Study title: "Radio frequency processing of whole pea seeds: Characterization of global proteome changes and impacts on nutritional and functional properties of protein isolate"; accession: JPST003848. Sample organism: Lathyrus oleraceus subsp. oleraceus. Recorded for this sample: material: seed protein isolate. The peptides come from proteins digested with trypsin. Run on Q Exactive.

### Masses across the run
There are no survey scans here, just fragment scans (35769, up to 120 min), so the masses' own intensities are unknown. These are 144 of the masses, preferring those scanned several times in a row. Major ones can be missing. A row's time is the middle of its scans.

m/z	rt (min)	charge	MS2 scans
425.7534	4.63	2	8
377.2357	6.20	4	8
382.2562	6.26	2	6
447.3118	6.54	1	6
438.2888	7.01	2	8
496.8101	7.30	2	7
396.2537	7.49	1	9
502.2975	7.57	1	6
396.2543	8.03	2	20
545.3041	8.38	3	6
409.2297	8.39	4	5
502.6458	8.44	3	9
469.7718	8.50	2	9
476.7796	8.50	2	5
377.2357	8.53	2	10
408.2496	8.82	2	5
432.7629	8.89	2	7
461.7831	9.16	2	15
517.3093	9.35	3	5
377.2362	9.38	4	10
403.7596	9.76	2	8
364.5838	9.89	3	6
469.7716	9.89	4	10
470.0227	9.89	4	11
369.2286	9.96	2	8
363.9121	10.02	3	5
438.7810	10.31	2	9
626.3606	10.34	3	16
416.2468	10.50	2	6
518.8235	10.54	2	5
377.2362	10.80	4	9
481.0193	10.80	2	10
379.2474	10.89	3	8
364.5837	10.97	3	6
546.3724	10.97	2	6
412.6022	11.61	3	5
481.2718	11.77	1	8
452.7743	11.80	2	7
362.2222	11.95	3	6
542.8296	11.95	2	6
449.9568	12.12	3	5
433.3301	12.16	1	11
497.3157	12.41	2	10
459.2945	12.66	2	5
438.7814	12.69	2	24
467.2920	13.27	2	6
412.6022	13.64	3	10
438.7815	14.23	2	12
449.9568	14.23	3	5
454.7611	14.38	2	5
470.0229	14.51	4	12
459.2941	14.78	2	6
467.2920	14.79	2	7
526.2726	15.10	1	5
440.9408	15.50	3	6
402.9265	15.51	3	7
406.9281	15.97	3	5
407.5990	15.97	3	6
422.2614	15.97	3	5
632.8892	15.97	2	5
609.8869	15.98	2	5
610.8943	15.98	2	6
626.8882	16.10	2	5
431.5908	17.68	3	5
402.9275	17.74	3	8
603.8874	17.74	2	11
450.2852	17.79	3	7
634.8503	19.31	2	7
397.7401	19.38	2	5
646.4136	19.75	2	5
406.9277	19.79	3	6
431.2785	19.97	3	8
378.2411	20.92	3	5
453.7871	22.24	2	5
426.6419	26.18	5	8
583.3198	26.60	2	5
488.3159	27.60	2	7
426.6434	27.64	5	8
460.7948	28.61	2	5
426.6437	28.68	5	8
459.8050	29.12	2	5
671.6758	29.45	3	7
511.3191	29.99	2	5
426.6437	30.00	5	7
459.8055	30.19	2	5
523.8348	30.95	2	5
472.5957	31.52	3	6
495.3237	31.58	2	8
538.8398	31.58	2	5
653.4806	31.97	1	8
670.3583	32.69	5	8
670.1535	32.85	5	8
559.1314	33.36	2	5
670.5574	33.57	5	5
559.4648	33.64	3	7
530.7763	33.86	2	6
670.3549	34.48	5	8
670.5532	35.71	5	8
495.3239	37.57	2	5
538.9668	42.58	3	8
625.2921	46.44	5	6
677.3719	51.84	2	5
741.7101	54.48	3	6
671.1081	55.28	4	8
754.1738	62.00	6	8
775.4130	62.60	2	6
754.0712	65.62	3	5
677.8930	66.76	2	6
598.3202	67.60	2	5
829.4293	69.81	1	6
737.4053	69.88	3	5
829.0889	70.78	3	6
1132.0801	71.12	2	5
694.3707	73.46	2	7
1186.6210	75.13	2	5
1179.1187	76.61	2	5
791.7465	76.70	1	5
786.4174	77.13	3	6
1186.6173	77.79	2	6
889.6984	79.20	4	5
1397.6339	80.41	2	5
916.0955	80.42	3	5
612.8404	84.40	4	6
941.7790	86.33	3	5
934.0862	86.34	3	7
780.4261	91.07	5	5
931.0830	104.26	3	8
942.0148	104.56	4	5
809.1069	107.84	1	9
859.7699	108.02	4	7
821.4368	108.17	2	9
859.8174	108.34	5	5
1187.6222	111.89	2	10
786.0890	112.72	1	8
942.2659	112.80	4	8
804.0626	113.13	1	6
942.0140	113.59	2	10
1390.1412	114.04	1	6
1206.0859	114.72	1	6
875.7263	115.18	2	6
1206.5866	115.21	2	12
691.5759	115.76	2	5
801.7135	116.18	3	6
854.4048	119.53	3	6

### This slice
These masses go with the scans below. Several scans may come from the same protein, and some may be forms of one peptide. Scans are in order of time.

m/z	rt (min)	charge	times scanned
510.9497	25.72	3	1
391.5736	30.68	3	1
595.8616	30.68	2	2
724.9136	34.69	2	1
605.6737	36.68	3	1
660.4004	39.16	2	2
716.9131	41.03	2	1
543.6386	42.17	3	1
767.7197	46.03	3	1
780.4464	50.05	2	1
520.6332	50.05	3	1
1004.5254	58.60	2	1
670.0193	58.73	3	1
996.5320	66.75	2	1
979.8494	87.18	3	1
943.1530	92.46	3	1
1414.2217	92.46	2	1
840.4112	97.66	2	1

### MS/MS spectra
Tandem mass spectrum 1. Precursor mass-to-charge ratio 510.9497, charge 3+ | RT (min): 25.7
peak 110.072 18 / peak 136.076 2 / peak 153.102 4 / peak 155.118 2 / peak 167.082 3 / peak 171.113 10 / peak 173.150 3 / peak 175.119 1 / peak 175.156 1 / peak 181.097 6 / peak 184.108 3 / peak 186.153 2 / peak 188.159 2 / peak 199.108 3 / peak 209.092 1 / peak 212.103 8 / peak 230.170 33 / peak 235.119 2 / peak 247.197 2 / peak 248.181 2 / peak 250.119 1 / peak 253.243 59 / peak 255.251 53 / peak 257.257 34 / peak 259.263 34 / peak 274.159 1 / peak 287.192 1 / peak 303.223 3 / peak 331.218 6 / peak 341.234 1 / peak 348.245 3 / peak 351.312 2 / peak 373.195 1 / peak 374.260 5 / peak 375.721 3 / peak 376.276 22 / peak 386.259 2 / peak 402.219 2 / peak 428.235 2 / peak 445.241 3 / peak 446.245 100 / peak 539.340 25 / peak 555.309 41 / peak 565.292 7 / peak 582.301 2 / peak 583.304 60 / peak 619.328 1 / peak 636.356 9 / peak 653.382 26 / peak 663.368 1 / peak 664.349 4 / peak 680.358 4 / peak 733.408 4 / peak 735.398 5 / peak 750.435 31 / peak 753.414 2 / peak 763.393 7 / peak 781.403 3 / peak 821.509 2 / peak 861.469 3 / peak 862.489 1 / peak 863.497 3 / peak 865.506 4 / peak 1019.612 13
Suggested sequence: [+229.1629]-TDHPTPNYK[+229.1629]
Certainty: 99%
What each peak is: 110.072 is immonium H; 136.076 is immonium Y; 171.113 is int PT-CO; 181.097 is int PT-H2O; 184.108 is int PN-CO; 199.108 is int PT; 212.103 is int PN; 230.170 is intact tag; 235.119 is int HP; 303.223 is a1; 331.218 is b1; 375.721 is y4++; 376.276 is y1; 428.235 is b2-H2O; 446.245 is b2; 539.340 is y2; 555.309 is a3; 565.292 is b3-H2O; 583.304 is b3; 636.356 is y3-NH3; 653.382 is y3; 680.358 is b4; 733.408 is y4-NH3; 750.435 is y4; 753.414 is a5; 763.393 is b5-H2O; 781.403 is b5

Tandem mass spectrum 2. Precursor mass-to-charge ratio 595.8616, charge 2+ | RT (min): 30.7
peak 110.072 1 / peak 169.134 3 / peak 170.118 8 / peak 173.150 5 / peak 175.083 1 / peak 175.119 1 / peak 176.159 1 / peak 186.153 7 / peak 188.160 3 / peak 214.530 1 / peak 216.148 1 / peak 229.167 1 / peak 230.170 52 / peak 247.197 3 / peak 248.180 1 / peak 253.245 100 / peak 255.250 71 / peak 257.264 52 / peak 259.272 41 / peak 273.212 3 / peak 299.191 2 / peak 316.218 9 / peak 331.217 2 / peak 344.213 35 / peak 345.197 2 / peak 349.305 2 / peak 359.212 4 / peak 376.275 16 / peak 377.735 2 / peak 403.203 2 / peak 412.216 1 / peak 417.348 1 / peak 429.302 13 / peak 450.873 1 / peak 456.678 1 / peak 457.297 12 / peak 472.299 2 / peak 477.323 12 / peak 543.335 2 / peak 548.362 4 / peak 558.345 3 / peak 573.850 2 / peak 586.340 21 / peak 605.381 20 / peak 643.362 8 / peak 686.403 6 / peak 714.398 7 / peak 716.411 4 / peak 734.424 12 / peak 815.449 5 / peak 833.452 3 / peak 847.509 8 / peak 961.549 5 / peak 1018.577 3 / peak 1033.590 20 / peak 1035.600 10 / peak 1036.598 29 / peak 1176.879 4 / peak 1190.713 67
Suggested sequence: [+229.1629]-NIEGATK[+229.1629]
Certainty: 99%
What each peak is: 230.170 is intact tag; 316.218 is a1; 344.213 is b1; 376.275 is y1; 429.302 is a2; 457.297 is b2; 477.323 is y2; 548.362 is y3; 558.345 is a3; 586.340 is b3; 605.381 is y4; 643.362 is b4; 686.403 is a5; 714.398 is b5; 716.411 is y5-H2O; 734.424 is y5; 815.449 is b6; 847.509 is y6; 1190.713 is precursor

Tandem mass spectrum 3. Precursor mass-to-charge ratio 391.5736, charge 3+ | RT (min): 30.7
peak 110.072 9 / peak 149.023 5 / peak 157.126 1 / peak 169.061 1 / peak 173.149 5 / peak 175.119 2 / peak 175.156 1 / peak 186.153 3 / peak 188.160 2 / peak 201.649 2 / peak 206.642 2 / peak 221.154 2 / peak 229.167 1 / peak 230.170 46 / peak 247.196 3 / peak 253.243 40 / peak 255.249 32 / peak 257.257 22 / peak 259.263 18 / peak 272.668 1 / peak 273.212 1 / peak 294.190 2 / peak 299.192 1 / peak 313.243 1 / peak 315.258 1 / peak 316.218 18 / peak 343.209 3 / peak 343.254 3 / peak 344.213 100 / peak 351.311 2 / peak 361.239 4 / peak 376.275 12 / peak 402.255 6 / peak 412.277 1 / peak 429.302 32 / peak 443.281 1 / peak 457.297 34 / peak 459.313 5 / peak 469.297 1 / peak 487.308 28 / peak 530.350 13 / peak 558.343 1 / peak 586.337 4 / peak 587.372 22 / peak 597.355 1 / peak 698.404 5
Relative to scan 2, the neutral mass is about 18.01 Da lighter. The peaks in common include that scan's b1, b2, b3 and y1. Shifted by that mass: scan 2's y2 to 459.313, y3 to 530.350, y4 to 587.372.
Suggested sequence: [+229.1629]-NIEGAT[-18.0106]K[+229.1629]
Certainty: 90%
What each peak is: 221.154 is y2-H2O++; 230.170 is intact tag; 294.190 is y4++; 316.218 is a1; 344.213 is b1; 376.275 is y1; 429.302 is a2; 457.297 is b2; 459.313 is y2; 530.350 is y3; 558.343 is a3; 586.337 is b3; 587.372 is y4; 698.404 is y5-H2O

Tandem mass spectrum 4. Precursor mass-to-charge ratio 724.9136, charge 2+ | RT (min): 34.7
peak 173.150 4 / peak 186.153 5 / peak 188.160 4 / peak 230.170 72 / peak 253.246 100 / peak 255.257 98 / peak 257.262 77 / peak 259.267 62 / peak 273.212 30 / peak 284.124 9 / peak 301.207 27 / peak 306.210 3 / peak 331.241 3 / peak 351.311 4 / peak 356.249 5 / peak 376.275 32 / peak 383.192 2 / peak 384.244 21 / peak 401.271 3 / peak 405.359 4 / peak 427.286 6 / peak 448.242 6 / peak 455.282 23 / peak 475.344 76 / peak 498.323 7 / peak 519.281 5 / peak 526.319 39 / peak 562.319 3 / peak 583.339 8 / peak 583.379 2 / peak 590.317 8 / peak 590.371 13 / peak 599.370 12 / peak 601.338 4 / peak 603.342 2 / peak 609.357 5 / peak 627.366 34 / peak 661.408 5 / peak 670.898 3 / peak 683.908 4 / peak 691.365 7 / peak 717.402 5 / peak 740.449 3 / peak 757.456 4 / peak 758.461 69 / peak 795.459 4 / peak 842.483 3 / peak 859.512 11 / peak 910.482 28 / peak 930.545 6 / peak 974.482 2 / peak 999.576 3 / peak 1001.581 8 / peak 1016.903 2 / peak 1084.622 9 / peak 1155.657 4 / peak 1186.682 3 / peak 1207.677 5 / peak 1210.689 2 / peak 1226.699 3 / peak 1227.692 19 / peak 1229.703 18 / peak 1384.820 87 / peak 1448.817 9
Suggested sequence: [+229.1629]-AM[+15.9949]AATPADVK[+229.1629]
Certainty: 99%
What each peak is: 230.170 is intact tag; 273.212 is a1; 284.124 is int PAD; 301.207 is b1; 376.275 is y1; 383.192 is int PADV; 384.244 is b2-CH4SO; 448.242 is b2; 455.282 is b3-CH4SO; 475.344 is y2; 519.281 is b3; 526.319 is b4-CH4SO; 562.319 is a4; 590.317 is b4; 590.371 is y3; 627.366 is b5-CH4SO; 661.408 is y4; 691.365 is b5; 740.449 is y5-H2O; 758.461 is y5; 795.459 is b7-CH4SO; 842.483 is y6-NH3; 859.512 is y6; 910.482 is b8-CH4SO; 930.545 is y7; 974.482 is b8; 1001.581 is y8; 1084.622 is y9-CH4SO; 1448.817 is precursor

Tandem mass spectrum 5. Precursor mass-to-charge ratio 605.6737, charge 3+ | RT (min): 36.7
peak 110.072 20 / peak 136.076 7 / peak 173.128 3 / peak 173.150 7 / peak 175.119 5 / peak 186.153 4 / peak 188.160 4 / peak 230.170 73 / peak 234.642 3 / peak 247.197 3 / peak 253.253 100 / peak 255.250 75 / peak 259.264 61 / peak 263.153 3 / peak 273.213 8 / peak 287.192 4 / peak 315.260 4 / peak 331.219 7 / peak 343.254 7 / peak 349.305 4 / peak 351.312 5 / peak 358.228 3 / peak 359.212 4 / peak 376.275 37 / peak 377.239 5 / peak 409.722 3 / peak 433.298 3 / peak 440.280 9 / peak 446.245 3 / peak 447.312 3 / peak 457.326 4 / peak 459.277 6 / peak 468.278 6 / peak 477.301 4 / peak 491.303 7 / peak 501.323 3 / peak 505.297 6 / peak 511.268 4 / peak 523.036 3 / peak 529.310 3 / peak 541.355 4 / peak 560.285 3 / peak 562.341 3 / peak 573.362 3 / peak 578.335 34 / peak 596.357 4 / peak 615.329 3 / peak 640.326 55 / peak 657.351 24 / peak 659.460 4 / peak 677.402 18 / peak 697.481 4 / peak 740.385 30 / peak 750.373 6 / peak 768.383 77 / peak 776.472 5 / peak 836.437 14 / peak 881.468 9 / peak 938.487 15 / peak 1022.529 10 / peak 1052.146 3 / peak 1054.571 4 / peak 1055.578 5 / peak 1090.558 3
Suggested sequence: [+229.1629]-THGDQLGTVVSDK[+229.1629]
Certainty: 99%
What each peak is: 110.072 is immonium H; 230.170 is intact tag; 234.642 is b2++; 263.153 is b3++; 331.219 is b1; 376.275 is y1; 440.280 is a2; 468.278 is b2; 491.303 is y2; 511.268 is b8-H2O++; 578.335 is y3; 640.326 is b4; 677.402 is y4; 740.385 is a5; 750.373 is b5-H2O; 768.383 is b5; 776.472 is y5; 881.468 is b6; 938.487 is b7

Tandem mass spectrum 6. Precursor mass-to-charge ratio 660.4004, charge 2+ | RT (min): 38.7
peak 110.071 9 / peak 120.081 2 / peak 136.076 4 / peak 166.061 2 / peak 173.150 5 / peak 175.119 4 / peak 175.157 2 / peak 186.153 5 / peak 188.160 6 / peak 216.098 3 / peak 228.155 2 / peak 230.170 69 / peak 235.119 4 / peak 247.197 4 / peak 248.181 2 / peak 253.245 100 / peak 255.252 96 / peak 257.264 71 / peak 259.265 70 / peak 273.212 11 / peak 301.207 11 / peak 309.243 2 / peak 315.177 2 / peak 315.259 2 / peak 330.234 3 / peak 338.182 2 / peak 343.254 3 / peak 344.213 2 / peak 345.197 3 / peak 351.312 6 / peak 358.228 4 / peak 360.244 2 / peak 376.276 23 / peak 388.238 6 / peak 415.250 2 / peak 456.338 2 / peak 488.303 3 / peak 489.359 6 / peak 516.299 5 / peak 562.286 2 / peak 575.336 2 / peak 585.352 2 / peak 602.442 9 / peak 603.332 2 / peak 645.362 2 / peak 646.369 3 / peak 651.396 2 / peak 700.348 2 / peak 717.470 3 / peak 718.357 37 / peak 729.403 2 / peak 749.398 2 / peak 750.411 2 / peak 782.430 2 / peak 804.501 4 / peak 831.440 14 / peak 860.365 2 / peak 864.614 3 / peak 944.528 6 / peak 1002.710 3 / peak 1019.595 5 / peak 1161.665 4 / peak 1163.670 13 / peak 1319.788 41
Suggested sequence: [+229.1629]-ASQSDLIK[+229.1629]
Certainty: 99%
What each peak is: 230.170 is intact tag; 273.212 is a1; 301.207 is b1; 360.244 is a2; 376.276 is y1; 388.238 is b2; 488.303 is a3; 489.359 is y2; 516.299 is b3; 575.336 is a4; 602.442 is y3; 603.332 is b4; 651.396 is precursor-H2O++; 700.348 is b5-H2O; 717.470 is y4; 718.357 is b5; 804.501 is y5; 831.440 is b6; 944.528 is b7; 1019.595 is y7; 1319.788 is precursor

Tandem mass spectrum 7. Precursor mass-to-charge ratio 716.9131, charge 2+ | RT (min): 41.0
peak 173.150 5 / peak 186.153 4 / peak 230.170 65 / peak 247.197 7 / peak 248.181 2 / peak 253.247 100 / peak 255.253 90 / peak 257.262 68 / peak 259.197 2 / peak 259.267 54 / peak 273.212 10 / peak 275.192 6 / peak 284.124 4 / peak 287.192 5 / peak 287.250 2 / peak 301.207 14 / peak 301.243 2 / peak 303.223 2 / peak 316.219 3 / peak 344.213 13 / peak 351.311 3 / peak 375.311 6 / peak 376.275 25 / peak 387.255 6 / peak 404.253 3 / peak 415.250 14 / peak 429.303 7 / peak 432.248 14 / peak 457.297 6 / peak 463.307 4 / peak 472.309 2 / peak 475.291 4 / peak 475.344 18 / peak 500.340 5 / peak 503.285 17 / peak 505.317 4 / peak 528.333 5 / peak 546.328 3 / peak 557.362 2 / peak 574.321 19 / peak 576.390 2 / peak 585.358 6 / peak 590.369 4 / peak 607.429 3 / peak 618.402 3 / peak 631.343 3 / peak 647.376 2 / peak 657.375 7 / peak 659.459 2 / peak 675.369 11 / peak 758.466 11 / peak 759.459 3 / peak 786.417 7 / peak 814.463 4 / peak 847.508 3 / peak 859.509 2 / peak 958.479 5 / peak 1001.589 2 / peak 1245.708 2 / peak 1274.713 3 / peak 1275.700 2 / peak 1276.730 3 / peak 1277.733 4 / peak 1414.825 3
Compared with scan 4, the neutral mass is about 16.00 Da lighter. The peaks in common include scan 4's b1, y1, y2, y3, y5, y6 and y8. Shifted by that mass: that scan's b2 to 432.248, b3 to 503.285, b4 to 574.321, b5 to 675.369, b8 to 958.479.
Suggested sequence: [+229.1629]-AMAATPADVK[+229.1629]
Certainty: 99%
What each peak is: 230.170 is intact tag; 273.212 is a1; 284.124 is int PAD; 301.207 is b1; 376.275 is y1; 404.253 is a2; 432.248 is b2; 475.291 is a3; 475.344 is y2; 503.285 is b3; 546.328 is a4; 574.321 is b4; 590.369 is y3; 647.376 is a5; 675.369 is b5; 758.466 is y5; 859.509 is y6; 958.479 is b8; 1001.589 is y8

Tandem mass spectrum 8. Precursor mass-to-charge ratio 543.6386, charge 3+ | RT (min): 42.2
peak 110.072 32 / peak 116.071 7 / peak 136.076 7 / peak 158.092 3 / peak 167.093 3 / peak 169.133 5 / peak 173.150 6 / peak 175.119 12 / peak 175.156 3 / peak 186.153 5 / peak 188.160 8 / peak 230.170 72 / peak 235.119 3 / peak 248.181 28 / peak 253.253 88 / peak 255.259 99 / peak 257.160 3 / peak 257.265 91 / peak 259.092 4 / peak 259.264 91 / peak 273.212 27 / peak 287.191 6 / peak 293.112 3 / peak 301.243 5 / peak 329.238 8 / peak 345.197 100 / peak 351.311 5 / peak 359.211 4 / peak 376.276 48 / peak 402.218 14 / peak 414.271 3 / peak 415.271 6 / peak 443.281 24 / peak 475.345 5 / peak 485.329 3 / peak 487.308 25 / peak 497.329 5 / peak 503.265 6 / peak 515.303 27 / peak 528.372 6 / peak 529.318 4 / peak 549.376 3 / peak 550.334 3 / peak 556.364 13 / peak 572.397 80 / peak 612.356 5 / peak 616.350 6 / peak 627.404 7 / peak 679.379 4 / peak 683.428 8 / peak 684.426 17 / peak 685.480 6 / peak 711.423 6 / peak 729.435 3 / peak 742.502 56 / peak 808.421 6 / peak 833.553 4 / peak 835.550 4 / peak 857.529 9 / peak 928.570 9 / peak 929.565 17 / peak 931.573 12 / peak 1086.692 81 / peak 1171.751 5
Suggested sequence: [+229.1629]-VNLAGHEEYIVR
Certainty: 90%
What each peak is: 110.072 is immonium H; 136.076 is immonium Y; 158.092 is y1-NH3; 175.119 is y1; 230.170 is intact tag; 257.160 is y2-NH3; 301.243 is a1; 329.238 is b1; 443.281 is b2; 528.372 is a3; 550.334 is y4; 556.364 is b3; 627.404 is b4; 679.379 is y5; 684.426 is b5; 808.421 is y6

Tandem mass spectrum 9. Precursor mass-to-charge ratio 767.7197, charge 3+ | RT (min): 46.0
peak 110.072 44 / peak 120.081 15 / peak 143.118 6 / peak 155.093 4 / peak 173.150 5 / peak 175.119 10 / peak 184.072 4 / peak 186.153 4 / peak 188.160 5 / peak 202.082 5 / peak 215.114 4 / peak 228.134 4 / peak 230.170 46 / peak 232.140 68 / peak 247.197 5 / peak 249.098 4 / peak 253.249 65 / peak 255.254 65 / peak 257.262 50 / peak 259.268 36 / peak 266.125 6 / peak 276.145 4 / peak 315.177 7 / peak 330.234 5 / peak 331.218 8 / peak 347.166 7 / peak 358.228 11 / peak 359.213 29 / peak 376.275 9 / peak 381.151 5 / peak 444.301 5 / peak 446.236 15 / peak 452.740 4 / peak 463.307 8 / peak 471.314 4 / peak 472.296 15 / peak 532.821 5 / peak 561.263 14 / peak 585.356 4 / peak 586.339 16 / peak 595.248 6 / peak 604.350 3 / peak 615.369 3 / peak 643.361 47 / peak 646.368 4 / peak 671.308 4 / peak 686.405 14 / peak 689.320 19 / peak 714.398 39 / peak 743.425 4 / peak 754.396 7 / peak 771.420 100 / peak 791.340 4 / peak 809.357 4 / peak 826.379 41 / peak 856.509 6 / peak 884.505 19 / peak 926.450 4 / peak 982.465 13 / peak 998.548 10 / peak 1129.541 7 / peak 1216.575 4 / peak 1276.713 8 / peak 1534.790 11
Suggested sequence: [+229.1629]-EINGAGINSSFGVHQDVDGR
Certainty: 99%
What each peak is: 110.072 is immonium H; 120.081 is immonium F; 175.119 is y1; 184.072 is int NS-H2O; 202.082 is int NS; 215.114 is y2-NH3; 228.134 is int IN; 230.170 is intact tag; 232.140 is y2; 266.125 is int HQ; 331.218 is a1; 347.166 is y3; 359.213 is b1; 381.151 is int HQD; 444.301 is a2; 446.236 is y4; 472.296 is b2; 561.263 is y5; 586.339 is b3; 615.369 is a4; 643.361 is b4; 671.308 is y6-H2O; 686.405 is a5; 689.320 is y6; 714.398 is b5; 743.425 is a6; 754.396 is b6-NH3; 771.420 is b6; 809.357 is y7-NH3; 826.379 is y7; 856.509 is a7; 884.505 is b7; 982.465 is y9; 998.548 is b8; 1129.541 is y10; 1216.575 is y11

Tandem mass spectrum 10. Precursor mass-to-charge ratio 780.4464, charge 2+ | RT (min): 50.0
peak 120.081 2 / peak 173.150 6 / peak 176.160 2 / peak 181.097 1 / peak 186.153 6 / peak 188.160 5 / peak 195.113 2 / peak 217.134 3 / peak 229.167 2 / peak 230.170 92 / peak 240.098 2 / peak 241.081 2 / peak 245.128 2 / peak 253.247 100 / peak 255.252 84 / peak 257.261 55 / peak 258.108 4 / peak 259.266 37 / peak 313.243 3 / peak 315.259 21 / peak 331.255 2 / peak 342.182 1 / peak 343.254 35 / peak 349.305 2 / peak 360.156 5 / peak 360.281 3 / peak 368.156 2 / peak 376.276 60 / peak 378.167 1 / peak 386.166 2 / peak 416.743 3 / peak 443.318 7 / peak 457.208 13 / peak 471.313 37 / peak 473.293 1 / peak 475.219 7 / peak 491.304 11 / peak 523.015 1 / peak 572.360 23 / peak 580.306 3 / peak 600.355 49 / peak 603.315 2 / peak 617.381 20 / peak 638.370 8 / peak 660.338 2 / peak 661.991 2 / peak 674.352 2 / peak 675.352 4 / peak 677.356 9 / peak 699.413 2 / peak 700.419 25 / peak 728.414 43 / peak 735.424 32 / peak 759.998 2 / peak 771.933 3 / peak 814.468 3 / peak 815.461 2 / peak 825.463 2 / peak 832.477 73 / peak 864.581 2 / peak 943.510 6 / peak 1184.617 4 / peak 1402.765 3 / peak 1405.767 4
Suggested sequence: [+229.1629]-LQEQPPFDK[+229.1629]
Certainty: 99%
What each peak is: 120.081 is immonium F; 195.113 is int PP; 217.134 is int PF-CO; 230.170 is intact tag; 240.098 is int QE-H2O; 245.128 is int PF; 258.108 is int QE; 315.259 is a1; 342.182 is int PPF; 343.254 is b1; 360.156 is int PFD; 368.156 is int QEQ-H2O; 376.276 is y1; 386.166 is int QEQ; 416.743 is y5++; 443.318 is a2; 457.208 is int PPFD; 471.313 is b2; 473.293 is y2-H2O; 491.304 is y2; 572.360 is a3; 600.355 is b3; 638.370 is y3; 700.419 is a4; 728.414 is b4; 735.424 is y4; 771.933 is precursor-NH3++; 814.468 is y5-H2O; 825.463 is b5; 832.477 is y5; 943.510 is y6-NH3; 1184.617 is b8

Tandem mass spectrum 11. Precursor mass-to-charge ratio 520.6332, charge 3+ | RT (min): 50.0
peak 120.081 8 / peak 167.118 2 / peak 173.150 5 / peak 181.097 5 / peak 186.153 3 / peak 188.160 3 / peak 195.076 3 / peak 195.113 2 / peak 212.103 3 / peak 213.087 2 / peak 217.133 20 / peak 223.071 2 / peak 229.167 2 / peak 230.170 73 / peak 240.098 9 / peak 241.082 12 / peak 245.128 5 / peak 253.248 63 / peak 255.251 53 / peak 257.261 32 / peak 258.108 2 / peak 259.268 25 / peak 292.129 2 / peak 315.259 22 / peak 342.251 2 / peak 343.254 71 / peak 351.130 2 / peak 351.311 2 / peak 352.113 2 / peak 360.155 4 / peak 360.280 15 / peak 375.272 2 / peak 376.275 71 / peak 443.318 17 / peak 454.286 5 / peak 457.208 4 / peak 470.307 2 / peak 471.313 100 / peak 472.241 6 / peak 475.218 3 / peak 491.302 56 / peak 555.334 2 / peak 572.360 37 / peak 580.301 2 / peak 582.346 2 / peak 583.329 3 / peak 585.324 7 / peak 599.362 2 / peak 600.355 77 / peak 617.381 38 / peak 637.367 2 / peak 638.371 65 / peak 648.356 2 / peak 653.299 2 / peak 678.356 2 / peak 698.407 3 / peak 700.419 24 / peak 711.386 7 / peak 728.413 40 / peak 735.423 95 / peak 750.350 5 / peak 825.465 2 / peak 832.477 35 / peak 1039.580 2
The same neutral mass as scan 10, at another charge and at about the same time. Shared peaks include that scan's b3, b4, b5, y1, y2, y3, y4 and y5.
Suggested sequence: [+229.1629]-LQEQPPFDK[+229.1629]
Certainty: 99%
What each peak is: 120.081 is immonium F; 167.118 is int PP-CO; 195.113 is int PP; 217.133 is int PF-CO; 230.170 is intact tag; 240.098 is int QE-H2O; 245.128 is int PF; 258.108 is int QE; 315.259 is a1; 343.254 is b1; 360.155 is int PFD; 376.275 is y1; 443.318 is a2; 454.286 is b2-NH3; 457.208 is int PPFD; 471.313 is b2; 491.302 is y2; 572.360 is a3; 582.346 is b3-H2O; 583.329 is b3-NH3; 600.355 is b3; 638.371 is y3; 700.419 is a4; 711.386 is b4-NH3; 728.413 is b4; 735.423 is y4; 825.465 is b5; 832.477 is y5

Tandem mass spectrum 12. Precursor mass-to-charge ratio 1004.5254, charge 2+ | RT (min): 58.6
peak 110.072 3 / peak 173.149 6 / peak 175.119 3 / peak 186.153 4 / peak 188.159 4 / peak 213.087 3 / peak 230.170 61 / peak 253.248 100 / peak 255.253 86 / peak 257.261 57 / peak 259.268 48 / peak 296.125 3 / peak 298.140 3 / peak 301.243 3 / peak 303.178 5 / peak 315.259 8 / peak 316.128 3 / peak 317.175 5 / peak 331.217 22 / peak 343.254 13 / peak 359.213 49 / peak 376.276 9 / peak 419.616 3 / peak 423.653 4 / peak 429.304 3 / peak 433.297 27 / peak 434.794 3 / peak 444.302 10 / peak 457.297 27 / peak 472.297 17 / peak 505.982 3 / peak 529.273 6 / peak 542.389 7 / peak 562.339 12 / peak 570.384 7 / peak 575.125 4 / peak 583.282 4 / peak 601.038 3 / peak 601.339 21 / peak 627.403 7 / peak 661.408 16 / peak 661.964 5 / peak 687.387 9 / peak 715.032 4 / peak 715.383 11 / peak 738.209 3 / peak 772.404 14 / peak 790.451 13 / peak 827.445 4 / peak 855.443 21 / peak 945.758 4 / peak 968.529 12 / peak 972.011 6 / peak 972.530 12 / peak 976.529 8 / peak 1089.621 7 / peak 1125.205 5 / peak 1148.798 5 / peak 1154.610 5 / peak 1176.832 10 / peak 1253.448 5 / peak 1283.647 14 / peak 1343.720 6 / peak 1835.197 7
Suggested sequence: [+229.1629]-EIENGM[+15.9949]LWEVEGK[+229.1629]
Certainty: 99%
What each peak is: 230.170 is intact tag; 331.217 is a1; 359.213 is b1; 376.276 is y1; 433.297 is y2; 444.302 is a2; 472.297 is b2; 562.339 is y3; 601.339 is b3; 661.408 is y4; 687.387 is a4; 715.383 is b4; 772.404 is b5; 790.451 is y5; 855.443 is b6-CH4SO; 968.529 is b7-CH4SO; 972.530 is precursor-CH4SO++; 976.529 is y6; 1089.621 is y7; 1154.610 is b8-CH4SO; 1283.647 is b9-CH4SO; 1343.720 is y10-CH4SO

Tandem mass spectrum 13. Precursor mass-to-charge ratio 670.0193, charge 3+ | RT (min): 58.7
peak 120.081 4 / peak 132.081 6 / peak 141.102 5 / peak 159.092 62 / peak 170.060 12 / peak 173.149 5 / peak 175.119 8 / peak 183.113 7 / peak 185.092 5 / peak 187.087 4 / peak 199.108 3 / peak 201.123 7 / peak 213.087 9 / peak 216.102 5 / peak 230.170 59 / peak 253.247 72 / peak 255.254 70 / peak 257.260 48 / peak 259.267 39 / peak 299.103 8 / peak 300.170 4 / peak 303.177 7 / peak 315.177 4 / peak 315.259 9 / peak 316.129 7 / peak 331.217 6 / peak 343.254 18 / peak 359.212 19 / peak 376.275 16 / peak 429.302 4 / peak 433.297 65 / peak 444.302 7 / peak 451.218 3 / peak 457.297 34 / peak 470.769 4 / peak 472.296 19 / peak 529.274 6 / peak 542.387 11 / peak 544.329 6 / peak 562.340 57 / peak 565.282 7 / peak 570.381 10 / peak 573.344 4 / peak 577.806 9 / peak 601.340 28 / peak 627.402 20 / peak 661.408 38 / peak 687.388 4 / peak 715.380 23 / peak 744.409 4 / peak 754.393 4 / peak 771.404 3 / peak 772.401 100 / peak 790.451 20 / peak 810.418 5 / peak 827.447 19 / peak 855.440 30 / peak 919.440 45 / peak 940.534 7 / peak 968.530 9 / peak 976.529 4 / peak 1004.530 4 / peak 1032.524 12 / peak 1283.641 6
Same neutral mass as scan 12, in a different charge state and at about the same time. Shared peaks include that scan's b4, b5, y1, y2, y3, y4, y5 and y6.
Suggested sequence: [+229.1629]-EIENGM[+15.9949]LWEVEGK[+229.1629]
Certainty: 99%
What each peak is: 159.092 is immonium W; 230.170 is intact tag; 300.170 is int LW; 316.129 is int WE; 331.217 is a1; 359.212 is b1; 376.275 is y1; 433.297 is y2; 444.302 is a2; 472.296 is b2; 544.329 is y3-H2O; 562.340 is y3; 573.344 is a3; 601.340 is b3; 661.408 is y4; 687.388 is a4; 715.380 is b4; 744.409 is a5; 754.393 is b5-H2O; 772.401 is b5; 790.451 is y5; 855.440 is b6-CH4SO; 919.440 is b6; 968.530 is b7-CH4SO; 976.529 is y6; 1004.530 is precursor++; 1032.524 is b7; 1283.641 is b9-CH4SO

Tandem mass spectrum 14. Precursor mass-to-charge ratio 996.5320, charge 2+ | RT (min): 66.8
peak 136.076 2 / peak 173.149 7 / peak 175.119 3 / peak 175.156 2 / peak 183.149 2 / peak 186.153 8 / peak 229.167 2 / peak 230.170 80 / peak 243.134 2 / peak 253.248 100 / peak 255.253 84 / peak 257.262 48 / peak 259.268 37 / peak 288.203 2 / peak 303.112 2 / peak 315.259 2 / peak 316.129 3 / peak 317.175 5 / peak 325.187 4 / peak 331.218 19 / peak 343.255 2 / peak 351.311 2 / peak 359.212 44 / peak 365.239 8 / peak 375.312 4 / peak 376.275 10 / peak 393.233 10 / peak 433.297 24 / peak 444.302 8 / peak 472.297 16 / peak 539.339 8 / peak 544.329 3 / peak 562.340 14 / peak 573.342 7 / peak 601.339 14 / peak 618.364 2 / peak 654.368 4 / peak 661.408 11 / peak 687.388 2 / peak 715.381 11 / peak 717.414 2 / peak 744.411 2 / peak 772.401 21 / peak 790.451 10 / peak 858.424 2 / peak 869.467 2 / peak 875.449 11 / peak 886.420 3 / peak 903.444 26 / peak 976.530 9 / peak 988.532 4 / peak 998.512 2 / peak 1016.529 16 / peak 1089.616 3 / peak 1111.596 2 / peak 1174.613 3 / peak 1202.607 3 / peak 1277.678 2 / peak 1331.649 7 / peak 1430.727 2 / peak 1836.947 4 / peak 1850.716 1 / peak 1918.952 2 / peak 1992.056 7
Relative to scan 13, the neutral mass is about 15.99 Da lighter. Shared peaks include scan 13's b4, b5, y1, y2, y3, y4, y5 and y6. Moved by the same mass: that scan's b6 to 903.444, b7 to 1016.529.
Suggested sequence: [+229.1629]-EIENGMLWEVEGK[+229.1629]
Certainty: 99%
What each peak is: 230.170 is intact tag; 303.112 is int NGM; 331.218 is a1; 359.212 is b1; 376.275 is y1; 433.297 is y2; 444.302 is a2; 472.297 is b2; 544.329 is y3-H2O; 562.340 is y3; 573.342 is a3; 601.339 is b3; 661.408 is y4; 687.388 is a4; 715.381 is b4; 744.411 is a5; 772.401 is b5; 790.451 is y5; 875.449 is a6; 886.420 is b6-NH3; 903.444 is b6; 976.530 is y6; 988.532 is a7; 998.512 is b7-H2O; 1016.529 is b7; 1089.616 is y7; 1174.613 is a8; 1202.607 is b8; 1277.678 is y9; 1331.649 is b9; 1430.727 is b10; 1992.056 is precursor

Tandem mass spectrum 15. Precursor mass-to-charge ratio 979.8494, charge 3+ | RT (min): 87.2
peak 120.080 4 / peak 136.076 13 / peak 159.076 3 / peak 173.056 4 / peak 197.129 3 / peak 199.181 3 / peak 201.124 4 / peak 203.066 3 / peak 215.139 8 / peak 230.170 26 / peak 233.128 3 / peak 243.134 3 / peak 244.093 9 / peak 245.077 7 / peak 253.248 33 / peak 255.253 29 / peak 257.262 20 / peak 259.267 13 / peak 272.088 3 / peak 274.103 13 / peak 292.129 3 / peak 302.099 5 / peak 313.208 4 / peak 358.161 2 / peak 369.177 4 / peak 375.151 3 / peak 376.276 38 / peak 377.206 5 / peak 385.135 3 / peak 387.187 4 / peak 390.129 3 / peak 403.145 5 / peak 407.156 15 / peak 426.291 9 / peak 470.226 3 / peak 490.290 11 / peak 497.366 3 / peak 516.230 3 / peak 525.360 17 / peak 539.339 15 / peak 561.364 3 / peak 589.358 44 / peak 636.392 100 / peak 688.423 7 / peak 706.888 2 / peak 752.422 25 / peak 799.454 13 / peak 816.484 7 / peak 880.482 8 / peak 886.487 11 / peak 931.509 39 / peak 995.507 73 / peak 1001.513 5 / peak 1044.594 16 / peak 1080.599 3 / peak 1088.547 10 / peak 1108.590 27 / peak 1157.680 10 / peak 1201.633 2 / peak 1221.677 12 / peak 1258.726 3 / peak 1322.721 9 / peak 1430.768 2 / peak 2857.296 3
Suggested sequence: [+229.1629]-M[+15.9949]LVYQDLLTGDELLSDSYPYK[+229.1629]
Certainty: 99%
What each peak is: 136.076 is immonium Y; 159.076 is int TG; 173.056 is int GD; 197.129 is int LT-H2O; 201.124 is int LS; 203.066 is int SD; 215.139 is int LT; 230.170 is intact tag; 243.134 is int EL; 244.093 is int QD; 245.077 is int DE; 274.103 is int TGD; 292.129 is int YQ; 302.099 is int GDE; 358.161 is int DEL; 376.276 is y1; 377.206 is b1; 387.187 is int LTGD; 403.145 is int TGDE; 407.156 is int YQD; 426.291 is b2-CH4SO; 490.290 is b2; 525.360 is b3-CH4SO; 539.339 is y2; 561.364 is a3; 589.358 is b3; 636.392 is y3; 688.423 is b4-CH4SO; 752.422 is b4; 799.454 is y4; 816.484 is b5-CH4SO; 880.482 is b5; 886.487 is y5; 931.509 is b6-CH4SO; 995.507 is b6; 1001.513 is y6; 1044.594 is b7-CH4SO; 1080.599 is a7; 1088.547 is y7; 1108.590 is b7; 1157.680 is b8-CH4SO; 1201.633 is y8; 1221.677 is b8; 1258.726 is b9-CH4SO; 1322.721 is b9; 1430.768 is b11-CH4SO

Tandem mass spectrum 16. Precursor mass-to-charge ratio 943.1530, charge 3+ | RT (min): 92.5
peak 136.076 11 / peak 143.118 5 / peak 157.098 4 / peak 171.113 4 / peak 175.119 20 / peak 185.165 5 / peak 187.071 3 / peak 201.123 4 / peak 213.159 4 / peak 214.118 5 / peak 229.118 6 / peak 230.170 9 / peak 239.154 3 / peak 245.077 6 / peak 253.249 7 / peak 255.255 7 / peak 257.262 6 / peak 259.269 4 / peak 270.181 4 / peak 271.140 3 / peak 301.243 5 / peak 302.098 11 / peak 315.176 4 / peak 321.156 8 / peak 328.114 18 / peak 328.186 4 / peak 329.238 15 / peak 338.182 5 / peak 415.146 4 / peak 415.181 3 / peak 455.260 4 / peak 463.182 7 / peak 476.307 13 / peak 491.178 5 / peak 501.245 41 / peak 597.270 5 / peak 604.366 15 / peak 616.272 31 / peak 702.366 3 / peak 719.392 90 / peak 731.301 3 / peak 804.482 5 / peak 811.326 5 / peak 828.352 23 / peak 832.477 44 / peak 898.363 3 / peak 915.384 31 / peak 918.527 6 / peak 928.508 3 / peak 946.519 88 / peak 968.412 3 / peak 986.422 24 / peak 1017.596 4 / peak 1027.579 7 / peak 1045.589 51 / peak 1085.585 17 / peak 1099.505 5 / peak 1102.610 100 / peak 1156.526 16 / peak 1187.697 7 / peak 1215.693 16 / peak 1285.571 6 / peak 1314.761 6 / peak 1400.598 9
Suggested sequence: [+229.1629]-VFQDLNVGIVLDEGLASPDDYYR
Certainty: 99%
What each peak is: 136.076 is immonium Y; 143.118 is int GI-CO; 157.098 is int VG; 171.113 is int GI; 175.119 is y1; 185.165 is int IV-CO; 187.071 is int EG; 201.123 is int DL-CO; 213.159 is int IV; 214.118 is int NV; 229.118 is int DL; 230.170 is intact tag; 245.077 is int DE; 270.181 is int VGI; 271.140 is int NVG; 301.243 is a1; 302.098 is int DEG; 321.156 is y2-NH3; 328.114 is int PDD; 328.186 is int VLD; 329.238 is b1; 338.182 is y2; 415.146 is int SPDD; 415.181 is int LDEG; 476.307 is b2; 491.178 is int PDDY; 501.245 is y3; 604.366 is b3; 616.272 is y4; 702.366 is b4-NH3; 719.392 is b4; 731.301 is y5; 804.482 is a5; 811.326 is y6-NH3; 828.352 is y6; 832.477 is b5; 898.363 is y7-NH3; 915.384 is y7; 918.527 is a6; 928.508 is b6-H2O; 946.519 is b6; 968.412 is y8-H2O; 986.422 is y8; 1017.596 is a7; 1027.579 is b7-H2O; 1045.589 is b7; 1085.585 is b8-NH3; 1099.505 is y9; 1102.610 is b8; 1156.526 is y10; 1187.697 is a9; 1215.693 is b9; 1285.571 is y11; 1314.761 is b10; 1400.598 is y12

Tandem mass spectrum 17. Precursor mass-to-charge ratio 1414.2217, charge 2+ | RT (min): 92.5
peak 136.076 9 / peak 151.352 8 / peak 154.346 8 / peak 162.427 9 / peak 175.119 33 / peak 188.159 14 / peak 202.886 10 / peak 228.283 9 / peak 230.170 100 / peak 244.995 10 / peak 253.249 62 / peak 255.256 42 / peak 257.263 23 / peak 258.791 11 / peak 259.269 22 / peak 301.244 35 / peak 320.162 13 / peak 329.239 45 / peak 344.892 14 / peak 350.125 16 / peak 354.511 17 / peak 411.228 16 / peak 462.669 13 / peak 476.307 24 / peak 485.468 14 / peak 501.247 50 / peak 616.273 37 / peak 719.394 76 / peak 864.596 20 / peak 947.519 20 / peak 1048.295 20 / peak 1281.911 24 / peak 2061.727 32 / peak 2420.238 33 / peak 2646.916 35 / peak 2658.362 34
Same neutral mass as scan 16, in a different charge state and at about the same time. The peaks in common include scan 16's b1, b2, b4, y1, y3 and y4.
Suggested sequence: [+229.1629]-VFQDLNVGIVLDEGLASPDDYYR
Certainty: 90%
What each peak is: 136.076 is immonium Y; 175.119 is y1; 230.170 is intact tag; 301.244 is a1; 329.239 is b1; 476.307 is b2; 501.247 is y3; 616.273 is y4; 719.394 is b4

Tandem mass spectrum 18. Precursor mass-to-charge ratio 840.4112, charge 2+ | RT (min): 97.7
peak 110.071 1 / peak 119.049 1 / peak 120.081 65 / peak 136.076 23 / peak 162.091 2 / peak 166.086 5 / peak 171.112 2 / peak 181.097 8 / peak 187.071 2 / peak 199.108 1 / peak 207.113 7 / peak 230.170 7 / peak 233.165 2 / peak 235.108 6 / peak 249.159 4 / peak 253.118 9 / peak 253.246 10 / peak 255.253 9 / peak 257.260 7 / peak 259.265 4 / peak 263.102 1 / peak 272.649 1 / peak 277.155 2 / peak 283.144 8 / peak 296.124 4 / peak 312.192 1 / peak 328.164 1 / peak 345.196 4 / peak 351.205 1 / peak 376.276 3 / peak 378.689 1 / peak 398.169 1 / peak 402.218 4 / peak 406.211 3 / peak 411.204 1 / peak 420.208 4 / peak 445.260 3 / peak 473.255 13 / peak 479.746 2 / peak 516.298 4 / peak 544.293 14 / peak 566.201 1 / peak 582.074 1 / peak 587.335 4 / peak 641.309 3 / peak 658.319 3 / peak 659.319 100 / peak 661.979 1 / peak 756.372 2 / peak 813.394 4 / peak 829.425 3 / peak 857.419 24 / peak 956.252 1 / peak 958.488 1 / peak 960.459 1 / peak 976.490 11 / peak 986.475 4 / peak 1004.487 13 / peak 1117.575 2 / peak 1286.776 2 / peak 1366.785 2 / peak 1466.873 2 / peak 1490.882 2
Suggested sequence: [+229.1629]-DGAADPTFLYFSF
Certainty: 99%
What each peak is: 120.081 is immonium F; 136.076 is immonium Y; 166.086 is y1; 171.112 is int PT-CO; 181.097 is int PT-H2O; 187.071 is int AD; 199.108 is int PT; 230.170 is intact tag; 235.108 is y2-H2O; 249.159 is int LY-CO; 253.118 is y2; 277.155 is int LY; 345.196 is b1; 398.169 is int YFS; 402.218 is b2; 445.260 is a3; 473.255 is b3; 516.298 is a4; 544.293 is b4; 641.309 is b5-H2O; 658.319 is y5-H2O; 659.319 is b5; 756.372 is b6; 829.425 is a7; 857.419 is b7; 976.490 is a8; 986.475 is b8-H2O; 1004.487 is b8; 1117.575 is b9

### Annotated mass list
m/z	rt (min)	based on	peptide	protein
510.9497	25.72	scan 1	[+229.1629]-TDHPTPNYK[+229.1629]	N-acyl-aliphatic-L-amino acid amidohydrolase (A0A9D5A6G7)
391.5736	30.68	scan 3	[+229.1629]-NIEGAT[-18.0106]K[+229.1629]	TCTP
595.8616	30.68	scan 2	[+229.1629]-NIEGATK[+229.1629]	TCTP
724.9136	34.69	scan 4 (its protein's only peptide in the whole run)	[+229.1629]-AM[+15.9949]AATPADVK[+229.1629]	HSP17.7 (rests on one peptide)
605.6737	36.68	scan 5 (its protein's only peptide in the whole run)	[+229.1629]-THGDQLGTVVSDK[+229.1629]	YbaK/aminoacyl-tRNA synthetase-associated domain-containing protein (A0A9D5AGU5) (rests on one peptide)
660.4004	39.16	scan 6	[+229.1629]-ASQSDLIK[+229.1629]	a variant or close relative of N-acyl-aliphatic-L-amino acid amidohydrolase (A0A9D5A6G7)
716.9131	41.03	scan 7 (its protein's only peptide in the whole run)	[+229.1629]-AMAATPADVK[+229.1629]	HSP17.7 (rests on one peptide)
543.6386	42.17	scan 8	[+229.1629]-VNLAGHEEYIVR	PGAAIR
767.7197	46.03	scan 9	[+229.1629]-EINGAGINSSFGVHQDVDGR	PGAAIR
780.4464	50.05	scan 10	[+229.1629]-LQEQPPFDK[+229.1629]	TCTP
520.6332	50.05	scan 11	[+229.1629]-LQEQPPFDK[+229.1629]	TCTP
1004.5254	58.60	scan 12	[+229.1629]-EIENGM[+15.9949]LWEVEGK[+229.1629]	TCTP
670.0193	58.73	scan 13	[+229.1629]-EIENGM[+15.9949]LWEVEGK[+229.1629]	TCTP
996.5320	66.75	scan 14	[+229.1629]-EIENGMLWEVEGK[+229.1629]	TCTP
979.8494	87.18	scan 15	[+229.1629]-M[+15.9949]LVYQDLLTGDELLSDSYPYK[+229.1629]	TCTP
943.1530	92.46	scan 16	[+229.1629]-VFQDLNVGIVLDEGLASPDDYYR	N-acyl-aliphatic-L-amino acid amidohydrolase (A0A9D5A6G7)
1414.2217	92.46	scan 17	[+229.1629]-VFQDLNVGIVLDEGLASPDDYYR	N-acyl-aliphatic-L-amino acid amidohydrolase (A0A9D5A6G7)
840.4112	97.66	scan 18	[+229.1629]-DGAADPTFLYFSF	TCTP

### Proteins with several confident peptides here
- Scans 1, 6, 16 and 17: 3 peptides of N-acyl-aliphatic-L-amino acid amidohydrolase (KIW84_063188, A0A9D5A6G7) or of its close relatives.
- Scans 2, 3, 10, 11, 12, 13, 14, 15 and 18: 5 peptides of Translationally-controlled tumor protein homolog (TCTP, P50906). These scans cover residues 1-34, 75-83, 112-118 and 148-160 of its 167 residues.
- Scans 8 and 9: 2 peptides of Ketol-acid reductoisomerase, chloroplastic (PGAAIR, O82043). These scans cover residues 82-93 and 251-270 of its 581 residues.